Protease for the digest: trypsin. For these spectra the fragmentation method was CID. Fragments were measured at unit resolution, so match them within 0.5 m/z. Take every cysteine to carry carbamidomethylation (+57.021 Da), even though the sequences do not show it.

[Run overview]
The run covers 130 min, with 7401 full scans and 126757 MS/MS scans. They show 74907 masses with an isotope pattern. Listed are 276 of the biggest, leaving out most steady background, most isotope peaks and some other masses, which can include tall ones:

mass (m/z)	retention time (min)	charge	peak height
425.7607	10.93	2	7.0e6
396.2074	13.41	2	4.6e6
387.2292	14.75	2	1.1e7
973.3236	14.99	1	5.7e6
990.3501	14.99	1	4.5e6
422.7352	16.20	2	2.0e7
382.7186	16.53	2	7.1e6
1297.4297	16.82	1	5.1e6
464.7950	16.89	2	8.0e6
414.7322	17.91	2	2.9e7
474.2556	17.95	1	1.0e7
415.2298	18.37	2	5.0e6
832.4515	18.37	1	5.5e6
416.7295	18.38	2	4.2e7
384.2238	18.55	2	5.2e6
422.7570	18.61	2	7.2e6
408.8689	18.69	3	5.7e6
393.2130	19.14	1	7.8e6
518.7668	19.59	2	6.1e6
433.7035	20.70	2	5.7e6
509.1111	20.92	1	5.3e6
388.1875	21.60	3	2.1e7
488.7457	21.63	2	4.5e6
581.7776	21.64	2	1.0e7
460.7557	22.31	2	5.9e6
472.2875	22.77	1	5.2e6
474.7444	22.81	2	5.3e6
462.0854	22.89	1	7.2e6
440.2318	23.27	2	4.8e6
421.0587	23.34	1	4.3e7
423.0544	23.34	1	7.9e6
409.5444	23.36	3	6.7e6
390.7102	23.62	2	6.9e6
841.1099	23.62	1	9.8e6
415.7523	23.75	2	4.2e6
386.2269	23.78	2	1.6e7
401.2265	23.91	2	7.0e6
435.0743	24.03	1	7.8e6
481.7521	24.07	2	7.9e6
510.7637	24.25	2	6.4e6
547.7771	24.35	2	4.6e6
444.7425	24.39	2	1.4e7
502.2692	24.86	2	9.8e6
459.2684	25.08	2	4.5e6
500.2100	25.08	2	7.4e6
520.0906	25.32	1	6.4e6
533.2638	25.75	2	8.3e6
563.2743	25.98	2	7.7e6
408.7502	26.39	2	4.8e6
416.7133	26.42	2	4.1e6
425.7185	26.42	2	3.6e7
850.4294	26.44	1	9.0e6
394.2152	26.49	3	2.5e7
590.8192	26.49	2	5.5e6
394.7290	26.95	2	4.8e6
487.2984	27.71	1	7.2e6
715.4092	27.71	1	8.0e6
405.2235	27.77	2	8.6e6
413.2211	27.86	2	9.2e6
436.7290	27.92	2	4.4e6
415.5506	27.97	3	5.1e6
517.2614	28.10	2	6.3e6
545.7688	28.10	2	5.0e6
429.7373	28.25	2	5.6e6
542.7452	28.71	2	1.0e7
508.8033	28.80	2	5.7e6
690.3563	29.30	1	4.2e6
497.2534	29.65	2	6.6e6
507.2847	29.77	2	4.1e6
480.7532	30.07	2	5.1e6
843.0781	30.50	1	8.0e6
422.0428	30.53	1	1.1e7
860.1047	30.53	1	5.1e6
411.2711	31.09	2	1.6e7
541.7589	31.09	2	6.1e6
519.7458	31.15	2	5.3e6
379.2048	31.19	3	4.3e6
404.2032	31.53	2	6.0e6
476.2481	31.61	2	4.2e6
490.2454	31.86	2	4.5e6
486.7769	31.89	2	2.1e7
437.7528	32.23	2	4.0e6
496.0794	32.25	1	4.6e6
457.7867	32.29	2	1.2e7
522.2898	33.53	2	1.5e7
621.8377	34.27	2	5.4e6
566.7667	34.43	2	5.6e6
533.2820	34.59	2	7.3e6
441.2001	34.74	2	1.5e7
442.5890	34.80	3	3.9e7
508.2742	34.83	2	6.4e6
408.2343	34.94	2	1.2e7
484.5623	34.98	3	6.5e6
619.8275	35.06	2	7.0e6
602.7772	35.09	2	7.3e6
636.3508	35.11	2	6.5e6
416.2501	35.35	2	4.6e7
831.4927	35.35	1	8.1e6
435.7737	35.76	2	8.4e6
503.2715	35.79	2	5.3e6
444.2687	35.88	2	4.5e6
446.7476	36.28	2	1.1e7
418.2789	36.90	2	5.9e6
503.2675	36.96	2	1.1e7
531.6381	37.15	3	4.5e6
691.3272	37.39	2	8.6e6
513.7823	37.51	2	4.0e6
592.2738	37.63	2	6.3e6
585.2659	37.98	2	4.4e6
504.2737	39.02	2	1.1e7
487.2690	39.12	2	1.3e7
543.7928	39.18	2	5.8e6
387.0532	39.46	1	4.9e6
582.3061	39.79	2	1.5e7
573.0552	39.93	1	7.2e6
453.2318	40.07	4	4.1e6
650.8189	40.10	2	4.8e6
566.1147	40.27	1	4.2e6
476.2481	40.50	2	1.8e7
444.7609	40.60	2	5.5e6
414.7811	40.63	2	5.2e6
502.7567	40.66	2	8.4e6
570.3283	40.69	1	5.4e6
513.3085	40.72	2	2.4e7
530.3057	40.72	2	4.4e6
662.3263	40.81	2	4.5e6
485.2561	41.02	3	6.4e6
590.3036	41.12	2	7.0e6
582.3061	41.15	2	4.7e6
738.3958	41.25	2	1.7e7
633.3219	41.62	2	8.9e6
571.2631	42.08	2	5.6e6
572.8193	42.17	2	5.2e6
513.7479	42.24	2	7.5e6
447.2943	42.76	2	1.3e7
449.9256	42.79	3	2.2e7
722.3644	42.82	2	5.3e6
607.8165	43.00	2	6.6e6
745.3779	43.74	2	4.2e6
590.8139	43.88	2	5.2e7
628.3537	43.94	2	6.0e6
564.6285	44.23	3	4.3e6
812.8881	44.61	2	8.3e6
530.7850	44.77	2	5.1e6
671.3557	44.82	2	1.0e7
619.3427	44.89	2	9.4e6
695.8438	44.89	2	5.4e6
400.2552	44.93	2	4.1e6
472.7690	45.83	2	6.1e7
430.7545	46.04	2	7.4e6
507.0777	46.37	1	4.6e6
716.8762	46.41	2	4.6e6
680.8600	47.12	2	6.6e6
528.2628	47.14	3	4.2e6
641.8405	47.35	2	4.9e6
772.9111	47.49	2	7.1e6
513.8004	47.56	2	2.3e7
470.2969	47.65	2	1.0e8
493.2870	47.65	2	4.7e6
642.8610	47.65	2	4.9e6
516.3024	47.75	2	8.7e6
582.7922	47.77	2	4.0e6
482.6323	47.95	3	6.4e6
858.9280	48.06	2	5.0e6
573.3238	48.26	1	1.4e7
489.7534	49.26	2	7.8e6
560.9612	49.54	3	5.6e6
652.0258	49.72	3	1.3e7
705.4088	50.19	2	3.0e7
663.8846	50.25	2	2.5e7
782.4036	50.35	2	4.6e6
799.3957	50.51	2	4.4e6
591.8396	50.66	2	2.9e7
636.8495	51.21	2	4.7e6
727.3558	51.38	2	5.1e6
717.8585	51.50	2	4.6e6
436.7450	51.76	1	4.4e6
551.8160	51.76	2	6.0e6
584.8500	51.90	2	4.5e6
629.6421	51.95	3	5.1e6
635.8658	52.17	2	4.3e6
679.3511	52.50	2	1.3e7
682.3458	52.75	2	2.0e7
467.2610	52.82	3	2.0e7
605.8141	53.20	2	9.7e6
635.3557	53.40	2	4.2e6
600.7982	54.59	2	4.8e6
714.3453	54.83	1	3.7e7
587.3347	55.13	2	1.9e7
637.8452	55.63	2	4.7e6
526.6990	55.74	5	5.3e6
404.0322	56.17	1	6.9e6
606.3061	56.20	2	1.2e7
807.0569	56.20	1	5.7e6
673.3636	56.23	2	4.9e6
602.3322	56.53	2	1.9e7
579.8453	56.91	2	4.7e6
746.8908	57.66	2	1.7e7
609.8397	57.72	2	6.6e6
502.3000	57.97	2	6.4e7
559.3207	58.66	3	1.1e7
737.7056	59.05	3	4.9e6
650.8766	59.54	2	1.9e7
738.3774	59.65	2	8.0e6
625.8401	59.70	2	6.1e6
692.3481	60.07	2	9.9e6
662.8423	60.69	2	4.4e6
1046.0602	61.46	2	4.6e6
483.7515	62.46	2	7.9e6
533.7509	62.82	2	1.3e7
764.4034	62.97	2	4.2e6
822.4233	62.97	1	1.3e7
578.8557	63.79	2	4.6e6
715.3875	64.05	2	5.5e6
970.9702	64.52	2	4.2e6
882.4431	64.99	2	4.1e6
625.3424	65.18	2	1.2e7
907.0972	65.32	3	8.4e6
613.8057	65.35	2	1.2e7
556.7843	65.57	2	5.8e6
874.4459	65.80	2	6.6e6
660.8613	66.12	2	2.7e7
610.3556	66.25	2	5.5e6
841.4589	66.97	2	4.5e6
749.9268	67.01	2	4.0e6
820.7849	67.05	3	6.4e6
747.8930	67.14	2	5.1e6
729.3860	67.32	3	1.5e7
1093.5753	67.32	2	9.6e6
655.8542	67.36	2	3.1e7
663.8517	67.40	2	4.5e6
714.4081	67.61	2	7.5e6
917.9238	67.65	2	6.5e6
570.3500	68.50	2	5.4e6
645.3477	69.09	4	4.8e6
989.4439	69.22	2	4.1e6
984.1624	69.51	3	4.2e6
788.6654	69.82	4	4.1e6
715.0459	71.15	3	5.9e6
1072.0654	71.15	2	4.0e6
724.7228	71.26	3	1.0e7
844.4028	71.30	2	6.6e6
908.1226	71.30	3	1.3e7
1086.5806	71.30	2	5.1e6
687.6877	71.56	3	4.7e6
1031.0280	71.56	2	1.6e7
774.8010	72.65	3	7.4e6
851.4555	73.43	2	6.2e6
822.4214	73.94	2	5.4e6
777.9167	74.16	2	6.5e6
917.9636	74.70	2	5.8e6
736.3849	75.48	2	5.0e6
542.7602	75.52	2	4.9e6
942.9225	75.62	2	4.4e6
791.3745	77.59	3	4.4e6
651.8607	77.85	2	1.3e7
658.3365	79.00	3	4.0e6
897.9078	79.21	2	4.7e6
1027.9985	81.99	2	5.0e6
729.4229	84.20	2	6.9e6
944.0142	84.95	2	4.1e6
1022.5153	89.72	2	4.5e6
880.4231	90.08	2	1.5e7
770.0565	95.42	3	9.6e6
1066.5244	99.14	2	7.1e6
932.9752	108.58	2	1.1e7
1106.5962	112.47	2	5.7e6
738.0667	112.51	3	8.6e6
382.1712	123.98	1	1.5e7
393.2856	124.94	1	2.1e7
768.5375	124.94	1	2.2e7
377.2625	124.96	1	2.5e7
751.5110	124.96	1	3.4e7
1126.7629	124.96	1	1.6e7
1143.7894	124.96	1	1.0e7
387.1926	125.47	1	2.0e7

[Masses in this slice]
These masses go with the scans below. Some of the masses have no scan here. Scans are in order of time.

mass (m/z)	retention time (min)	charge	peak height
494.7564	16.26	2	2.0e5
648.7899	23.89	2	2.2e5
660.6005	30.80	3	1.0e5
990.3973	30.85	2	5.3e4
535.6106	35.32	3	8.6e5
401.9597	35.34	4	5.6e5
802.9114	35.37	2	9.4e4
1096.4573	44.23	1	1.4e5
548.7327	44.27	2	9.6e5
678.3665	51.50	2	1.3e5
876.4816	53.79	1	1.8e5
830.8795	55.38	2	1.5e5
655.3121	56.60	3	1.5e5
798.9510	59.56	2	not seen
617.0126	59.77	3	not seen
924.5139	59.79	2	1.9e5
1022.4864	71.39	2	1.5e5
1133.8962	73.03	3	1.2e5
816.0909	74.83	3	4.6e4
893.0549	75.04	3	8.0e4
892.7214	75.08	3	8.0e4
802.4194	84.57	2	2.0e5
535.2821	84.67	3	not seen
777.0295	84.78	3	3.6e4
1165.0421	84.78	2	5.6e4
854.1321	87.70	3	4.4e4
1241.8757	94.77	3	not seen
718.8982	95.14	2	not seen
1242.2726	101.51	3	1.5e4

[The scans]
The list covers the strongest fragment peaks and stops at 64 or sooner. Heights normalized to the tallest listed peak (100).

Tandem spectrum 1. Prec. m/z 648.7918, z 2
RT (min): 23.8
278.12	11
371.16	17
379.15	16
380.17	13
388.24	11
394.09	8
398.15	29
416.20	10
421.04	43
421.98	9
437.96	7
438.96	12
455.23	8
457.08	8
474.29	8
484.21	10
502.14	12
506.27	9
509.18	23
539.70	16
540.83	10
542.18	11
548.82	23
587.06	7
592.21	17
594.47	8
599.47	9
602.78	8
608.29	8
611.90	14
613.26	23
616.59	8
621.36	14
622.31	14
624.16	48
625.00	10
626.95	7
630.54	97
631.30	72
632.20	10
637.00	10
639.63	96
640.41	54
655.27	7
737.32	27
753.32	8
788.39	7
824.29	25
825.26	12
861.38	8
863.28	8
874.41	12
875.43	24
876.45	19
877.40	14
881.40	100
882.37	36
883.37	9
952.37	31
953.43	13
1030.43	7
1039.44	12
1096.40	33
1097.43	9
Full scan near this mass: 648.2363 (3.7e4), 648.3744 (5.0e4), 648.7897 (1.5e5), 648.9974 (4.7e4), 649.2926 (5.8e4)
Ion assignments: y3 +CSK = 394.09; y4 +D = 509.18; y5 +D = 624.16; y6 +I = 737.32; y7 +S = 824.29; y8 +G = 881.40; y9 +A = 952.37; y10 +S = 1039.44; y11 +G = 1096.40; y11++ = 548.82; y12++ +S = 592.21; b5 = 416.20; b9 = 788.39; y8-H2O = 863.28; b5-H2O = 398.15; b6-H2O = 455.23; b7-H2O = 542.18; b8-H2O = 655.27; a5 = 388.24; prec-H2O++ = 639.63; y5 iso1 = 625.00; y7 iso1 = 825.26; y8 iso1 = 882.37; y9 iso1 = 953.43; y11 iso1 = 1097.43
Rank 1: LSGSAGSIDDCSK
Match confidence: confident

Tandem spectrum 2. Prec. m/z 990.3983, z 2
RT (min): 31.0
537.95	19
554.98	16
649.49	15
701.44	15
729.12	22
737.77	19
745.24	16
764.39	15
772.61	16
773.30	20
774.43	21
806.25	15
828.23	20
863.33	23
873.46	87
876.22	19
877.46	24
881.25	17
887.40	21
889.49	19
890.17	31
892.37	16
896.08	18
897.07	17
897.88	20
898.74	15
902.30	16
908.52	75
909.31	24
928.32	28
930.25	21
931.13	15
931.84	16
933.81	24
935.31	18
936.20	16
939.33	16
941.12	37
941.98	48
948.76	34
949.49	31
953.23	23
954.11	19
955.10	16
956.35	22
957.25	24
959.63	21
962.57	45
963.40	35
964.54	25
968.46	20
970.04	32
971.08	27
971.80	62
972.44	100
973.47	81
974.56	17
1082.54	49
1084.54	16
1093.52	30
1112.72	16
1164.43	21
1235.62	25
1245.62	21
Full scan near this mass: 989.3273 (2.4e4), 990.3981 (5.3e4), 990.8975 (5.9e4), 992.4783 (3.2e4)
Ion assignments: y7 = 863.33; y9 +DD = 1093.52; y10 +A = 1164.43; y11 +A = 1235.62; y15++ = 873.46; b6 = 745.24; b8 +AA = 887.40; b11 +DDQ = 1245.62
Rank 1: YAHDEEAADDQEESGWK
Match confidence: fairly confident

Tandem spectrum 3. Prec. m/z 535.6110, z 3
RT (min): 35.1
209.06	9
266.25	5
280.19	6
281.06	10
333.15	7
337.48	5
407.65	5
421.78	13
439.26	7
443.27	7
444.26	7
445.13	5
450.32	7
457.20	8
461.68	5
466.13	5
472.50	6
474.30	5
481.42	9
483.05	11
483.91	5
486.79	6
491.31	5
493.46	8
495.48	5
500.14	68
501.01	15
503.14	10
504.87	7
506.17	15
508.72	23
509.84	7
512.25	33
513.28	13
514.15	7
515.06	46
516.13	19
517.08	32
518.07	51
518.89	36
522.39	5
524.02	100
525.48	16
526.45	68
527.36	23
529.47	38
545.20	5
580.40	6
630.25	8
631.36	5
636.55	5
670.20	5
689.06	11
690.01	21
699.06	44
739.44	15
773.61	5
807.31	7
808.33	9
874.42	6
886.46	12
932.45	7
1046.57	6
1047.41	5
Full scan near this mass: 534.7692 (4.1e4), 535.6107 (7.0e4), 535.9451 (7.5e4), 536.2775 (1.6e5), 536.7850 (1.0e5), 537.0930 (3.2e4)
Ion assignments: y2 +WK = 333.15; y4 +VL = 545.20; y6 +EV = 773.61; y7 +T = 874.42; y9 +DG = 1046.57; y9++ = 524.02; y13++ = 699.06; y14+++ +H = 512.25; b2 +AH = 209.06; b3 +G = 266.25; b6++ +GVH = 280.19; b10++ = 481.42; b12++ +VV = 580.40; y13-H2O++ = 690.01; prec-H2O+++ = 529.47
Rank 1: AHGGVHDGTEVVLWK
Match confidence: confident

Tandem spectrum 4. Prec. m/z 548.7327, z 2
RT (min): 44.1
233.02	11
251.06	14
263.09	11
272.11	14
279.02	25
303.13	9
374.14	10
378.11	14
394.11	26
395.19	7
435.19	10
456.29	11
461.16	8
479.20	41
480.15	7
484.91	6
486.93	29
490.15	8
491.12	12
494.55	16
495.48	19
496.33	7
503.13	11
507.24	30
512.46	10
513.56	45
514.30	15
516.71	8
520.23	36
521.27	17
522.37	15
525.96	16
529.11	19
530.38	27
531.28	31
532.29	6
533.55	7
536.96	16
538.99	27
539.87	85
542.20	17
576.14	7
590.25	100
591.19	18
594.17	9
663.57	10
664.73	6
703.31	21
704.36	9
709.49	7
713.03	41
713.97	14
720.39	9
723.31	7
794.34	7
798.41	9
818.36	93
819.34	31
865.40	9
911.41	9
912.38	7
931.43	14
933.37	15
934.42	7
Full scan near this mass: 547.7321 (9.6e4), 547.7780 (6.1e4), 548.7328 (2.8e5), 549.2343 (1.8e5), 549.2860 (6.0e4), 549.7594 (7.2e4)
Ion assignments: y3 +HAF = 374.14; y4 +E = 503.13; y5 +S = 590.25; y6 +I = 703.31; y7 +D = 818.36; y8 +D = 933.37; b2 +YD = 279.02; b3 +D = 394.11; b4 +I = 507.24; b5 +S = 594.17; b6 +E = 723.31; b8 +HA = 931.43; b5-H2O = 576.14; a2 = 251.06; prec-H2O++ = 539.87; b3 iso1 = 395.19; y5 iso1 = 591.19; y6 iso1 = 704.36; y7 iso1 = 819.34; y8 iso1 = 934.42
Rank 1: YDDISEHAF
Match confidence: confident

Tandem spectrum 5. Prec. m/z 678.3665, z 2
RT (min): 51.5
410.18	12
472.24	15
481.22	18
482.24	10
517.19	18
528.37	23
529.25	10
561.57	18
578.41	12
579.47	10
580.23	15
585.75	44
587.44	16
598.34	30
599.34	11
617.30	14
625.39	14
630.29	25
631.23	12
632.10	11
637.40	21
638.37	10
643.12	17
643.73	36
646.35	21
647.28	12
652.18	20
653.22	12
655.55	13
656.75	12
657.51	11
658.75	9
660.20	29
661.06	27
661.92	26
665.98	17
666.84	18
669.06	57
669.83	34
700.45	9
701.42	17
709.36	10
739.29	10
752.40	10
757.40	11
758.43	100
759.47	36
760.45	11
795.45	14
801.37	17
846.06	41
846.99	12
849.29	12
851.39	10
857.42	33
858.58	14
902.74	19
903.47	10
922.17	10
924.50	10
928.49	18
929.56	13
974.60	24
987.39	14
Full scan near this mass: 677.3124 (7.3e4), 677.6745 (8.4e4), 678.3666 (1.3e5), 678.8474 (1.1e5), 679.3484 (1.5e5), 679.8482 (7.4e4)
Ion assignments: y4 = 517.19; y5 +L = 630.29; y6 +A = 701.42; y7 +G = 758.43; y8 +V = 857.42; y9 +A = 928.49; y11++ +LQ = 585.75; b6 = 598.34; b4-H2O = 410.18; b5-H2O = 481.22; b6-H2O = 580.23; b8-NH3 = 709.36; prec-H2O++ = 669.06; b6 iso1 = 599.34; y5 iso1 = 631.23; y7 iso1 = 759.47; y8 iso1 = 858.58; y9 iso1 = 929.56
Rank 1: EGLQAVGALQDVR
Match confidence: confident

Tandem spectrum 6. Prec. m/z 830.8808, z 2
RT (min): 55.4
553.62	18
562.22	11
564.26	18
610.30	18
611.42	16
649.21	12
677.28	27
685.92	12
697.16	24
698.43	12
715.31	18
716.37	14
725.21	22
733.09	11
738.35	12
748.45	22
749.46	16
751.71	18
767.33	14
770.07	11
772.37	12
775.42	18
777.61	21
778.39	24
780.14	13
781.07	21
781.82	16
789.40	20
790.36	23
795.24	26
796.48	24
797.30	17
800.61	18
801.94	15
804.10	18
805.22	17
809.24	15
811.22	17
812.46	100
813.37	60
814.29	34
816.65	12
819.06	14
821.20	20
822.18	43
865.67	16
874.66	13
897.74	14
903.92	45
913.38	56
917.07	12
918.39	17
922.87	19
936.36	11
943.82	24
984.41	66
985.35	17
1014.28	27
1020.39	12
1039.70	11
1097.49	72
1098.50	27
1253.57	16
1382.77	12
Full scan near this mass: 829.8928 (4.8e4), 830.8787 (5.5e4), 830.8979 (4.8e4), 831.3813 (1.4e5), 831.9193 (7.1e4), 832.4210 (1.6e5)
Ion assignments: y5 = 562.22; y6 +Y = 725.21; y7 +S = 812.46; y8 +T = 913.38; y9 +A = 984.41; y10 +I = 1097.49; y12 +GV = 1253.57; y13 +E = 1382.77; b5 = 564.26; b6 +I = 677.28; b7 +A = 748.45; b9 +TS = 936.36; b9-H2O = 918.39; prec-H2O++ = 822.18; y7 iso1 = 813.37; y9 iso1 = 985.35; y10 iso1 = 1098.50
Rank 1: MFEGVIATSYNEGDK
Match confidence: confident

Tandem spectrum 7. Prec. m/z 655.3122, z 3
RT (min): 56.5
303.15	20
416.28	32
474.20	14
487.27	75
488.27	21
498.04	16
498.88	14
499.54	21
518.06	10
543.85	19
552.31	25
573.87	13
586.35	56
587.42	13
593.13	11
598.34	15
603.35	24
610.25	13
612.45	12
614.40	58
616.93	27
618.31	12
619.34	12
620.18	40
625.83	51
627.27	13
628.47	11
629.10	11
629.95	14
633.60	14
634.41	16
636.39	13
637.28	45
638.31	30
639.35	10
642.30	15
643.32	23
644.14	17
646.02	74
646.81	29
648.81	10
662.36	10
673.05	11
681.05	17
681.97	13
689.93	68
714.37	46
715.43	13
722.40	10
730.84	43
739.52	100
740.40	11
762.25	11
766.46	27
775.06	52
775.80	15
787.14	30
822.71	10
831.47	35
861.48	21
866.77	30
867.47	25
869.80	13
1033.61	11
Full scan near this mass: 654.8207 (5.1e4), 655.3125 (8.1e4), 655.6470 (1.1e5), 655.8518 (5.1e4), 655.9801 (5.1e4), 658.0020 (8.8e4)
Ion assignments: y3 +AGR = 303.15; y4 +L = 416.28; y5 +A = 487.27; y6 +V = 586.35; y7 +Q = 714.37; y8 +F = 861.48; y12++ = 629.95; b9++ = 552.31; b10++ +F = 625.83; b11++ +Q = 689.93; b12++ +V = 739.52; b13++ +A = 775.06; b14++ +L = 831.47; y5 iso1 = 488.27; y6 iso1 = 587.42; y7 iso1 = 715.43
Rank 1: FFHNCPDNAFQVALAGR
Match confidence: confident

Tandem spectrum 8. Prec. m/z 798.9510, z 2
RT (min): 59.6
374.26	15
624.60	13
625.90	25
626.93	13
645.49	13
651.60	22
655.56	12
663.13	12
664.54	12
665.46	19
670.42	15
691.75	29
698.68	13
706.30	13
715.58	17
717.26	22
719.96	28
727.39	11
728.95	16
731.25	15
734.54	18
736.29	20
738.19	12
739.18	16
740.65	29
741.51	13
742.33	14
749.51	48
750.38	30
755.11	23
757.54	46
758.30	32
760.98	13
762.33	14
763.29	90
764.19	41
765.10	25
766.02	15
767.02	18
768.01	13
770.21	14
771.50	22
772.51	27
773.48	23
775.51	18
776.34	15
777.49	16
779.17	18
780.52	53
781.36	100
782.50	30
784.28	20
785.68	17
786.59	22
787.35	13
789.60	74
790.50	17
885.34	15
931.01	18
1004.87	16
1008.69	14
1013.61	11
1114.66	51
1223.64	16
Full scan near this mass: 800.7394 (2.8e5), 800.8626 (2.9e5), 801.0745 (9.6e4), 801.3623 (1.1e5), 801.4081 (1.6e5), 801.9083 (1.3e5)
Ion assignments: y3 +INK = 374.26; y9 = 1013.61; y10 +T = 1114.66; y14++ = 719.96; b13 = 1223.64; prec-H2O++ = 789.60
Rank 1: TGGPGITQADLLVINK
Match confidence: fairly confident

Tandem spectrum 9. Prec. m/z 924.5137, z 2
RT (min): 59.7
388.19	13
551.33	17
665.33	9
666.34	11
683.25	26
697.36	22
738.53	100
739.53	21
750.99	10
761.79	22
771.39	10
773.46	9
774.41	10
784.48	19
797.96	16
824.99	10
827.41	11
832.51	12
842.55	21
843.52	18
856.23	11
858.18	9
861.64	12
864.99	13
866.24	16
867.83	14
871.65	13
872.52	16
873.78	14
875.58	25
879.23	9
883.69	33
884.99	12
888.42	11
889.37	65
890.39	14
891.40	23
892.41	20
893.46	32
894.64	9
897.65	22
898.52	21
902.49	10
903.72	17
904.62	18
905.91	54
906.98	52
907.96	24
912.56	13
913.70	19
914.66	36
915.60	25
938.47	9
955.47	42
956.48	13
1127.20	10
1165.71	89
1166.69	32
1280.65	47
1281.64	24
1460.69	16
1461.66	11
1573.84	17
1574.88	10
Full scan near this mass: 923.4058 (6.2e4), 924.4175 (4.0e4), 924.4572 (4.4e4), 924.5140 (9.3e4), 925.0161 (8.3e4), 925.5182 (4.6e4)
Ion assignments: y3 +IQK = 388.19; y7 = 784.48; y8 +N = 898.52; y9 +G = 955.47; y11 +PI = 1165.71; y12 +D = 1280.65; y15++ +SNI = 797.96; b7 = 683.25; b9 +PI = 893.46; b15 = 1460.69; b16 +I = 1573.84; y9-NH3 = 938.47; b6-NH3 = 551.33; b7-H2O = 665.33; b7-NH3 = 666.34; y6 or y13++ = 697.36; b9 iso1 = 894.64; y9 iso1 = 956.48; y11 iso1 = 1166.69; y12 iso1 = 1281.64; b15 iso1 = 1461.66; b16 iso1 = 1574.88
Rank 1: GPVSNIDPIGNSPVIIQK
Match confidence: confident

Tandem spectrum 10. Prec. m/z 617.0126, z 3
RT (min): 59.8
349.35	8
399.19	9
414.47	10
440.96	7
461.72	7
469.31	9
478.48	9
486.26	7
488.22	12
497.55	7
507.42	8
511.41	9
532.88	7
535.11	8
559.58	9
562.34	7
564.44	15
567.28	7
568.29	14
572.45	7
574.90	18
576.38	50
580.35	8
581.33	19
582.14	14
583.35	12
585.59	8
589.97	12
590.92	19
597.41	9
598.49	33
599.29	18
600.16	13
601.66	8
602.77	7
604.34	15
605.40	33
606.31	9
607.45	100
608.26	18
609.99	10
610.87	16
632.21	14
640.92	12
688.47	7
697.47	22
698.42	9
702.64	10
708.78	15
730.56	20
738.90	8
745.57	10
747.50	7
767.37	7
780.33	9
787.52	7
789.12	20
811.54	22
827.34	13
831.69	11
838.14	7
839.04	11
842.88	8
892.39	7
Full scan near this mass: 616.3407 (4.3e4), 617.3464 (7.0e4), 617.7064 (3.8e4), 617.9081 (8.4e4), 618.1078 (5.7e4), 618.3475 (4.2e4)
Ion assignments: y9++ = 478.48; y10++ +I = 535.11; y12++ +DP = 640.92; b6 = 568.29; b8 +DP = 780.33; b11++ +IGN = 532.88; b12++ +S = 576.38; b16++ = 787.52; y7-NH3 = 767.37; y13-H2O++ = 688.47; b12-H2O++ = 567.28; y6 or y13++ = 697.47; prec-H2O+++ = 610.87
Rank 1: GPVSNIDPIGNSPVIIQK via the M+1 peak
Match confidence: leaning

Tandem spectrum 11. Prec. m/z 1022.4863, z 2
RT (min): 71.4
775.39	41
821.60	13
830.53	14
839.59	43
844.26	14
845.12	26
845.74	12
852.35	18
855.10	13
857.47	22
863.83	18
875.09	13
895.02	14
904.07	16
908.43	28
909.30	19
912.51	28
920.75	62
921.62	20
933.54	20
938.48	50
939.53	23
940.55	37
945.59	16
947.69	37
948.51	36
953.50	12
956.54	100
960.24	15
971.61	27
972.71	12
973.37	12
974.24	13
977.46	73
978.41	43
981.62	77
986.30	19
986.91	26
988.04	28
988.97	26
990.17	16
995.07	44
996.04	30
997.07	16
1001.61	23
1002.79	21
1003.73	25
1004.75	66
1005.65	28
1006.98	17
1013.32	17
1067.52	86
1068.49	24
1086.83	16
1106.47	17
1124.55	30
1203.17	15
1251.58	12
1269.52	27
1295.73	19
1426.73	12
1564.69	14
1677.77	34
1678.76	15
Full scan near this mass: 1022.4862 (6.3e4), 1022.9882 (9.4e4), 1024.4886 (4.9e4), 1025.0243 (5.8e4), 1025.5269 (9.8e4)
Ion assignments: y9 = 977.46; y10 +E = 1106.47; y11 +Y = 1269.52; b6 = 775.39; b7 +Y = 938.48; b8 +E = 1067.52; b9 +G = 1124.55; b13 = 1564.69; b14 +I = 1677.77; b14++ = 839.59; b16++ +YA = 956.54; y11-H2O = 1251.58; b7 iso1 = 939.53; y9 iso1 = 978.41; b8 iso1 = 1068.49; b14 iso1 = 1678.76
Rank 1: YRVENLYEGPLDDIYAN
Match confidence: confident

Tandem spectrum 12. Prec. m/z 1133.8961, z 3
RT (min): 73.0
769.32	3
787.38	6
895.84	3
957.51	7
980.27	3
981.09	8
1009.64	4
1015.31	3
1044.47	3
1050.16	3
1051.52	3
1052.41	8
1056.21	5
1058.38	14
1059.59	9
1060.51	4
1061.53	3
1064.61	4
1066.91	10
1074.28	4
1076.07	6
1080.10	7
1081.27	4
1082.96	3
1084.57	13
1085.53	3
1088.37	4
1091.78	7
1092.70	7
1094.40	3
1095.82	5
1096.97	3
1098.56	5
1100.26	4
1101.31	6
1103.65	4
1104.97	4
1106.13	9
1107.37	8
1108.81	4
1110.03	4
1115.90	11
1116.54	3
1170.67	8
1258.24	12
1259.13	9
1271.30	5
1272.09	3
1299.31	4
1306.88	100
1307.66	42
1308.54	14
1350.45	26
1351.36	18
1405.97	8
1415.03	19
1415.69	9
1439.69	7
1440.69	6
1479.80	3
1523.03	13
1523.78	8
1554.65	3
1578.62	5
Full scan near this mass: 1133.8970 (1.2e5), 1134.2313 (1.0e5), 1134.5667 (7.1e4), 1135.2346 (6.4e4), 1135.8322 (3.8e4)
Ion assignments: y13 = 1439.69; y19++ = 1066.91; y23++ = 1258.24; y24++ +P = 1306.88; y25++ +S = 1350.45; y26++ +E = 1415.03; y28++ +SE = 1523.03; b7 = 787.38; b20++ = 1064.61; b22++ +PD = 1170.67; y29+++ or y19-H2O++ = 1058.38; y13 iso1 = 1440.69
Rank 1: ILQSEESPPPSTDLEHAQPAPDPVLDEFLAR via the M+1 peak
Match confidence: fairly confident

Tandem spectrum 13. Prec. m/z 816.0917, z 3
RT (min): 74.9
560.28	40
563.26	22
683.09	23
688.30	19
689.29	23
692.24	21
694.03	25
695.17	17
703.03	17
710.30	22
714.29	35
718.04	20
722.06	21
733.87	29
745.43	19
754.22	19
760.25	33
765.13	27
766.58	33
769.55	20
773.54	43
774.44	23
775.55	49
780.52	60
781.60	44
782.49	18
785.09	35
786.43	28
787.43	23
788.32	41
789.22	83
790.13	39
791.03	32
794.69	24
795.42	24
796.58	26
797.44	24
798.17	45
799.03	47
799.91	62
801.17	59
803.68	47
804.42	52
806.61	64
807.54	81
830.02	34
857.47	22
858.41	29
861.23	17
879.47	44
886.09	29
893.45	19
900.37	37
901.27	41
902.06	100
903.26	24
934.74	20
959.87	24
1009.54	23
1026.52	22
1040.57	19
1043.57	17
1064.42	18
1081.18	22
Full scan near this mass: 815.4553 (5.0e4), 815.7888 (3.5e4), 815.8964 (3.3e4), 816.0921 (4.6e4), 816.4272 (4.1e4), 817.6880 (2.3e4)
Ion assignments: y4 = 560.28; y5 +Q = 688.30; b15++ = 830.02; b16++ +V = 879.47; b5-H2O = 563.26; y13++ or b14++ = 773.54; y7 or b8 = 900.37
Rank 1: QLLEPAFTPGNTLYIVQPQCR via the M+1 peak
Match confidence: fairly confident

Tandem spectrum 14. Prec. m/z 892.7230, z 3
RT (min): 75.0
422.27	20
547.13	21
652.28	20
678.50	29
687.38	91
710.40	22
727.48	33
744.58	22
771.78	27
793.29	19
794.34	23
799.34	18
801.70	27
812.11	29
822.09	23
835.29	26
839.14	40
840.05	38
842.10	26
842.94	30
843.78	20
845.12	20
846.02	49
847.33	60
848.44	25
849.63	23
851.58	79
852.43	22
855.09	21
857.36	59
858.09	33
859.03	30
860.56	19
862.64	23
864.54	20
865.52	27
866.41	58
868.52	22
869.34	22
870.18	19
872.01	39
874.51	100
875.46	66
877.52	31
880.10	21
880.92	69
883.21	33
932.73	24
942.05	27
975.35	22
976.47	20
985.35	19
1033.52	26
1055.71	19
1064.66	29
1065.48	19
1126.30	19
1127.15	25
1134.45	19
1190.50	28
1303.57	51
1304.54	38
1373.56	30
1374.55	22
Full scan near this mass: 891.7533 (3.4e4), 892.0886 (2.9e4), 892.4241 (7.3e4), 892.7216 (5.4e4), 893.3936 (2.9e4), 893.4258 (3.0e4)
Ion assignments: y4 = 547.13; y7 +DGQ = 847.33; y9 +GE = 1033.52; y10 +T = 1134.45; y13 +PAA = 1373.56; y13++ = 687.38; y16++ +SQL = 851.58; b7 = 975.35; b9 +SQ = 1190.50; b10 +L = 1303.57; b13++ +PAA = 771.78; b6-H2O = 794.34; b12-H2O++ = 727.48; y7 iso1 = 848.44; b10 iso1 = 1304.54; y13 iso1 = 1374.55
Rank 1: CFELDFYSQLPAATGEDGQENER
Match confidence: fairly confident

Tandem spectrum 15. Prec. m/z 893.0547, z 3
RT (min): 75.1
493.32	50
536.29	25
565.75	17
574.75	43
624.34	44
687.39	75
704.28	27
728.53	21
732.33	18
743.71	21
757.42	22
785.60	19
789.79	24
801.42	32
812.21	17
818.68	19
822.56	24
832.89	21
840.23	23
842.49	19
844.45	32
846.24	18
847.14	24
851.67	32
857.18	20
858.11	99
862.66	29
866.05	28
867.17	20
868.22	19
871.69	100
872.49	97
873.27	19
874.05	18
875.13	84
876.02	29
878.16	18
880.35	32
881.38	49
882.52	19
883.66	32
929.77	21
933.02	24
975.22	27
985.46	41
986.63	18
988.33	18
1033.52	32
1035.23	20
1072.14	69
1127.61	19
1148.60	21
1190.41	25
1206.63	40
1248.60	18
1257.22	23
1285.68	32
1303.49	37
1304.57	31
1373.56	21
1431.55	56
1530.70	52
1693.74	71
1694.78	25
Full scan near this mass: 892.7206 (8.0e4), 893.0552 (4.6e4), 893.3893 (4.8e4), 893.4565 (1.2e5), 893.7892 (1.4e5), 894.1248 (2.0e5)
Ion assignments: y6 = 732.33; y7 +D = 847.14; y9 +GE = 1033.52; y13 = 1373.56; y13++ = 687.39; y14++ +L = 743.71; y16++ +SQ = 851.67; y17++ +Y = 933.02; b6 = 812.21; b7 +Y = 975.22; b9 +SQ = 1190.41; b10 +L = 1303.49; b14++ = 822.56; b10 iso1 = 1304.57
Rank 1: CFELDFYSQLPAATGEDGQENER via the M+1 peak
Match confidence: fairly confident

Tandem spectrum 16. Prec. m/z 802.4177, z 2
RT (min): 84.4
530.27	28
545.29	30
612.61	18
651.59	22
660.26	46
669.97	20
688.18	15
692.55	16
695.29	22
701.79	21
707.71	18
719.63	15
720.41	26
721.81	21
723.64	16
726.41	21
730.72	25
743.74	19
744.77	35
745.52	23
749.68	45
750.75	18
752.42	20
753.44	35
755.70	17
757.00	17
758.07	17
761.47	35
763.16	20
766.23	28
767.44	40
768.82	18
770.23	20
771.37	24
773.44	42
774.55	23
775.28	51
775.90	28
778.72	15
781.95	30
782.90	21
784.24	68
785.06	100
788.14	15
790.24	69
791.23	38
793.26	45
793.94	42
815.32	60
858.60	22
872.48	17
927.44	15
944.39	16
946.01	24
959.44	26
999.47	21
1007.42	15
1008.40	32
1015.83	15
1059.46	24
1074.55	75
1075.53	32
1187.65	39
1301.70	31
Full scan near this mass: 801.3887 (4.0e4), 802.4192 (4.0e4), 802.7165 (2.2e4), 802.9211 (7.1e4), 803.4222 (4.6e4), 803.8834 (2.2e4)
Ion assignments: y4 = 545.29; y5 +D = 660.26; y6 +I = 773.44; y7 +V = 872.48; y8 +S = 959.44; y9 +D = 1074.55; y10 +I = 1187.65; y11 +N = 1301.70; y13++ +ST = 745.52; b5 = 530.27; b9 = 944.39; b10 +D = 1059.46; b9-NH3 = 927.44; prec-H2O++ = 793.26; y6 iso1 = 774.55; y9 iso1 = 1075.53
Rank 1: NSTNIDSVIDWLVK
Match confidence: confident

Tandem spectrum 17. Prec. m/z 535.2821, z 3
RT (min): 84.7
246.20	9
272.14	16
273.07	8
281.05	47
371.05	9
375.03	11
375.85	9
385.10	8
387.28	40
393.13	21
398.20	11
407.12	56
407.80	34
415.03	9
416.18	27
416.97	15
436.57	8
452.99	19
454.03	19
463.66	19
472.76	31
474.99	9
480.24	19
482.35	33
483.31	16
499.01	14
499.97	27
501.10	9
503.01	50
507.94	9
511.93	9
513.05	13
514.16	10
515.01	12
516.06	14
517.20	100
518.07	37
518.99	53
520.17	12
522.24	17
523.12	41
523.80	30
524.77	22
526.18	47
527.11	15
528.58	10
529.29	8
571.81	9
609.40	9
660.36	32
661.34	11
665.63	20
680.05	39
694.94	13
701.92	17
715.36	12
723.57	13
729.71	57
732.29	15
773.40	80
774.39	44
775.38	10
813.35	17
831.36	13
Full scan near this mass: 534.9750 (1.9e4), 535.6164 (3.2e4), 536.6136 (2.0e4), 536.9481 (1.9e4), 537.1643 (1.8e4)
Ion assignments: y2 +VK = 246.20; y5 +DWL = 660.36; y6 +I = 773.40; y6++ = 387.28; y8++ +SV = 480.24; y12++ = 701.92; b7 = 732.29; b8 +V = 831.36; b8++ = 416.18; b9++ +I = 472.76; b12++ +DWL = 680.05; b13++ +V = 729.71; y5 iso1 = 661.34; y6 iso1 = 774.39
Rank 1: NSTNIDSVIDWLVK
Match confidence: confident

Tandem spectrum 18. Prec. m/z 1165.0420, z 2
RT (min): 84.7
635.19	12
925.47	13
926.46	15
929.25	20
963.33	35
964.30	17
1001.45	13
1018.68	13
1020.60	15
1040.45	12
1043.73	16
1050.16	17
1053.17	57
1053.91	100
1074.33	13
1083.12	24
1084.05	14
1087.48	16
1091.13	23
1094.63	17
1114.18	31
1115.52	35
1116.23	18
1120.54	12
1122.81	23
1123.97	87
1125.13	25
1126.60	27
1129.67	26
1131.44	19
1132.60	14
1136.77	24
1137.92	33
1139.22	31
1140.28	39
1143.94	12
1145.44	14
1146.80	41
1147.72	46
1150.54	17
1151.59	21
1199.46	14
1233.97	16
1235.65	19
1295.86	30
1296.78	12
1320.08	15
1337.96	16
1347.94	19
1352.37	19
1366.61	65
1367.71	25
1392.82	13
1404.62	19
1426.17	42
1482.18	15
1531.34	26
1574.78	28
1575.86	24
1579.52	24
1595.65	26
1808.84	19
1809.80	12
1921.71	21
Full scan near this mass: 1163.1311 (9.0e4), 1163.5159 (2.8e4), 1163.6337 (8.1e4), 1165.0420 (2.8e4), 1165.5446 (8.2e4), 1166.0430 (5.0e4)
Ion assignments: y8 = 925.47; y9 +D = 1040.45; y13 = 1366.61; y15 +ND = 1595.65; b5 = 635.19; b8 +VND = 963.33; b10 +PA = 1131.44; b13 +SAD = 1404.62; b17 = 1808.84; b18 +I = 1921.71; b8 iso1 = 964.30; b10 iso1 = 1132.60; y13 iso1 = 1367.71
Rank 1: FGEWDVNDPASADGFTVIFNK
Match confidence: confident

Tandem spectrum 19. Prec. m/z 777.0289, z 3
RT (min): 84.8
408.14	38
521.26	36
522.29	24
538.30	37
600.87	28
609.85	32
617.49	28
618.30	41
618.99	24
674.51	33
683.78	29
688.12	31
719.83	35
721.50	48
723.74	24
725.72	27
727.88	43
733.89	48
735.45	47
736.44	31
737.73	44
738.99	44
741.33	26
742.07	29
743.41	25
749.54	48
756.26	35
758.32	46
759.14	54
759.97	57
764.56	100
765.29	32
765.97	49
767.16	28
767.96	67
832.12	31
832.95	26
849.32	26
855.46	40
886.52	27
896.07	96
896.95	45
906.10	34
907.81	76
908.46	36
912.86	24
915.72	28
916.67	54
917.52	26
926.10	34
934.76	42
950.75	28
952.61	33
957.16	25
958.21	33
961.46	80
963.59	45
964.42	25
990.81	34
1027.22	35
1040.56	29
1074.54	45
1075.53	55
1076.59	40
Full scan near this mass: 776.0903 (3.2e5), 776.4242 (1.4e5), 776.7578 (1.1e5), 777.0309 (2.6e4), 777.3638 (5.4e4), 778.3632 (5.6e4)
Ion assignments: y3 +FNK = 408.14; y4 +I = 521.26; y6 +TV = 721.50; y9 +DGF = 1040.56; y13++ = 683.78; y14++ +D = 741.33; b11++ = 609.85; b16++ = 855.46; b18++ +VI = 961.46; b11-H2O++ = 600.87
Rank 1: FGEWDVNDPASADGFTVIFNK
Match confidence: fairly confident

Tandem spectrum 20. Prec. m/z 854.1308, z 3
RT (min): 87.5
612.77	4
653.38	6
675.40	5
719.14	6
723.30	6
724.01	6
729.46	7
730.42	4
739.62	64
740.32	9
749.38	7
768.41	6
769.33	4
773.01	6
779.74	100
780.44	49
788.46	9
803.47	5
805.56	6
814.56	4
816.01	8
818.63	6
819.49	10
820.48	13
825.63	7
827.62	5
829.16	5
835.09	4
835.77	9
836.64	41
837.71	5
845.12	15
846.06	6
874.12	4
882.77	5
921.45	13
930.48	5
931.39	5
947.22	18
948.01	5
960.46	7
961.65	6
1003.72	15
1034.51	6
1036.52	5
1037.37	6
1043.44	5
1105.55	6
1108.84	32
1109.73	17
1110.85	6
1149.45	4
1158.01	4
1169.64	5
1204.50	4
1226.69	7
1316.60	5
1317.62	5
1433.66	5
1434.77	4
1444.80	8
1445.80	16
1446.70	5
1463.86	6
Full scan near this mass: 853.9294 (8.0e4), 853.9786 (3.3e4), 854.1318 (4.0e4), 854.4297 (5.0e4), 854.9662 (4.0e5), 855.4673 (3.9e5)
Ion assignments: y6 = 805.56; y13++ = 719.14; y17++ = 947.22; y18++ +L = 1003.72; y20++ +PL = 1108.84; y20+++ = 739.62; b15++ = 780.44; y6-NH3 = 788.46; b10-H2O = 1105.55
Rank 1: EDVPLLEEVVVLPGAGHFIQLER via the M+1 peak
Match confidence: leaning

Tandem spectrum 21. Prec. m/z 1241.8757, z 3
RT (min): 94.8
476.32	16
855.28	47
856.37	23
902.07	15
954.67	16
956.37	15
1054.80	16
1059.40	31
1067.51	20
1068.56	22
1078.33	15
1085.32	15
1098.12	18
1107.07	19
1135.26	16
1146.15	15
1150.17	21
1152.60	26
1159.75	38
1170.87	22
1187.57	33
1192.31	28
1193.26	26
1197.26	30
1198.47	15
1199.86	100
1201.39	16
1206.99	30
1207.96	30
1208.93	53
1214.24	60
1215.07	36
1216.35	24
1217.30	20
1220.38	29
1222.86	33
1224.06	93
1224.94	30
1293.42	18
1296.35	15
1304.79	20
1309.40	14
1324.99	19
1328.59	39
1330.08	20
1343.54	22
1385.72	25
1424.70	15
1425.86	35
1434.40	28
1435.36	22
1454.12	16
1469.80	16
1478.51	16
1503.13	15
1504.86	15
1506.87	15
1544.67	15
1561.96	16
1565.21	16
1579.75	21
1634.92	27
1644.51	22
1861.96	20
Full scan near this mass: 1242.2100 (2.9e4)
Ion assignments: y7 = 855.28; y8 +V = 954.67; y9 +I = 1067.51; y12 +DLE = 1424.70; b20++ = 1085.32; b26++ = 1434.40; y7 iso1 = 856.37
Rank 1: EVDTSSGEADEDGVEDEYQLEDLEIVSADYMLR via the M+2 peak
Match confidence: tentative

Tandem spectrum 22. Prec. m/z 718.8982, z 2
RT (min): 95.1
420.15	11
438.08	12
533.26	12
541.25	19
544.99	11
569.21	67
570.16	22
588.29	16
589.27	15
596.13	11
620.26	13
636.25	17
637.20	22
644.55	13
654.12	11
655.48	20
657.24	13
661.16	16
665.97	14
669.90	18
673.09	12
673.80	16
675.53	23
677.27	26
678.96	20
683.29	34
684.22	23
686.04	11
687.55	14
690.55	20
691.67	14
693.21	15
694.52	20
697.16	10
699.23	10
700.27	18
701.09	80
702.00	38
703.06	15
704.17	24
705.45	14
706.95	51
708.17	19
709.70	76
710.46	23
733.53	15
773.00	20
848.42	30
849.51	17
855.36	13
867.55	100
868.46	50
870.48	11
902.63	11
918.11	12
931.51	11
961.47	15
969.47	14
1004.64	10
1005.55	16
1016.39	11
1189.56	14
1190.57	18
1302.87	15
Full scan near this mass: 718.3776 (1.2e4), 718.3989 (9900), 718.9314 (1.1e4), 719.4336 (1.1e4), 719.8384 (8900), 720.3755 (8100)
Ion assignments: y4 = 420.15; y5 +I = 533.26; y7 +TV = 733.53; y8 +D = 848.42; y9 +L = 961.47; y11 +DL = 1189.56; b5 = 588.29; b9 = 1016.39; prec-H2O++ = 709.70; y8 iso1 = 849.51
Rank 1: FVDLLDTVIAMAK via the M+1 peak
Match confidence: leaning

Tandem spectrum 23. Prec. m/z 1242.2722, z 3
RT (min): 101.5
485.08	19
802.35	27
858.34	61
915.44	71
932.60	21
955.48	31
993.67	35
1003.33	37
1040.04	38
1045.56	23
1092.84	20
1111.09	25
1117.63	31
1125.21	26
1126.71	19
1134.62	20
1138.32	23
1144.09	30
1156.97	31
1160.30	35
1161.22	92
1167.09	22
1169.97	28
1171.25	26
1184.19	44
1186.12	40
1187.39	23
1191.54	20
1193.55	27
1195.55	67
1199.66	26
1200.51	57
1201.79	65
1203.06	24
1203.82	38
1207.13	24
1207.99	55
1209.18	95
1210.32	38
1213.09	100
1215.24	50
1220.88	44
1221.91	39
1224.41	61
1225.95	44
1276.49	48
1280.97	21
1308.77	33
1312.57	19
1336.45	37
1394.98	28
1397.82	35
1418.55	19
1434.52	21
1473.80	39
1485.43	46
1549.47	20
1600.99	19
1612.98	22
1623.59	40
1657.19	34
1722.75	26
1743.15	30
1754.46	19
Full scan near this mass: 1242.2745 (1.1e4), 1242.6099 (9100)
Ion assignments: none
Rank 1: unidentified

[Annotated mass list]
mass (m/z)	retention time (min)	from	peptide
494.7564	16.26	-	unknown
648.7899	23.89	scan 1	LSGSAGSIDDCSK
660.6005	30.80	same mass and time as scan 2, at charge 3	YAHDEEAADDQEESGWK
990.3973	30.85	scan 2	YAHDEEAADDQEESGWK
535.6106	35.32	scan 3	AHGGVHDGTEVVLWK
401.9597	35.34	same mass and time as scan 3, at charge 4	AHGGVHDGTEVVLWK
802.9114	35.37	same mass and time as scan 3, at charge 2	AHGGVHDGTEVVLWK
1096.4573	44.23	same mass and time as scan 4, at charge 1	YDDISEHAF
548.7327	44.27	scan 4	YDDISEHAF
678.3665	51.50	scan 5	EGLQAVGALQDVR
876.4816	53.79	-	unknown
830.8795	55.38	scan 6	MFEGVIATSYNEGDK
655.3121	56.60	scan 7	FFHNCPDNAFQVALAGR
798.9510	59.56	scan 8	TGGPGITQADLLVINK
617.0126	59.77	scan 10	GPVSNIDPIGNSPVIIQK via the M+1 peak (uncertain)
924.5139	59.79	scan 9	GPVSNIDPIGNSPVIIQK
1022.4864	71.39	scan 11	YRVENLYEGPLDDIYAN
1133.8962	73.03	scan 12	ILQSEESPPPSTDLEHAQPAPDPVLDEFLAR via the M+1 peak
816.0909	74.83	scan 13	QLLEPAFTPGNTLYIVQPQCR via the M+1 peak
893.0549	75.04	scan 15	CFELDFYSQLPAATGEDGQENER via the M+1 peak
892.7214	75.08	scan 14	CFELDFYSQLPAATGEDGQENER
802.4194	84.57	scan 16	NSTNIDSVIDWLVK
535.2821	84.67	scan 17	NSTNIDSVIDWLVK
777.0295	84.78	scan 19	FGEWDVNDPASADGFTVIFNK
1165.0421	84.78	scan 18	FGEWDVNDPASADGFTVIFNK
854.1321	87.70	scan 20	EDVPLLEEVVVLPGAGHFIQLER via the M+1 peak (uncertain)
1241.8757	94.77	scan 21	EVDTSSGEADEDGVEDEYQLEDLEIVSADYMLR via the M+2 peak (uncertain)
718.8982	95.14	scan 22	FVDLLDTVIAMAK via the M+1 peak (uncertain)
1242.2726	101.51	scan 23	unknown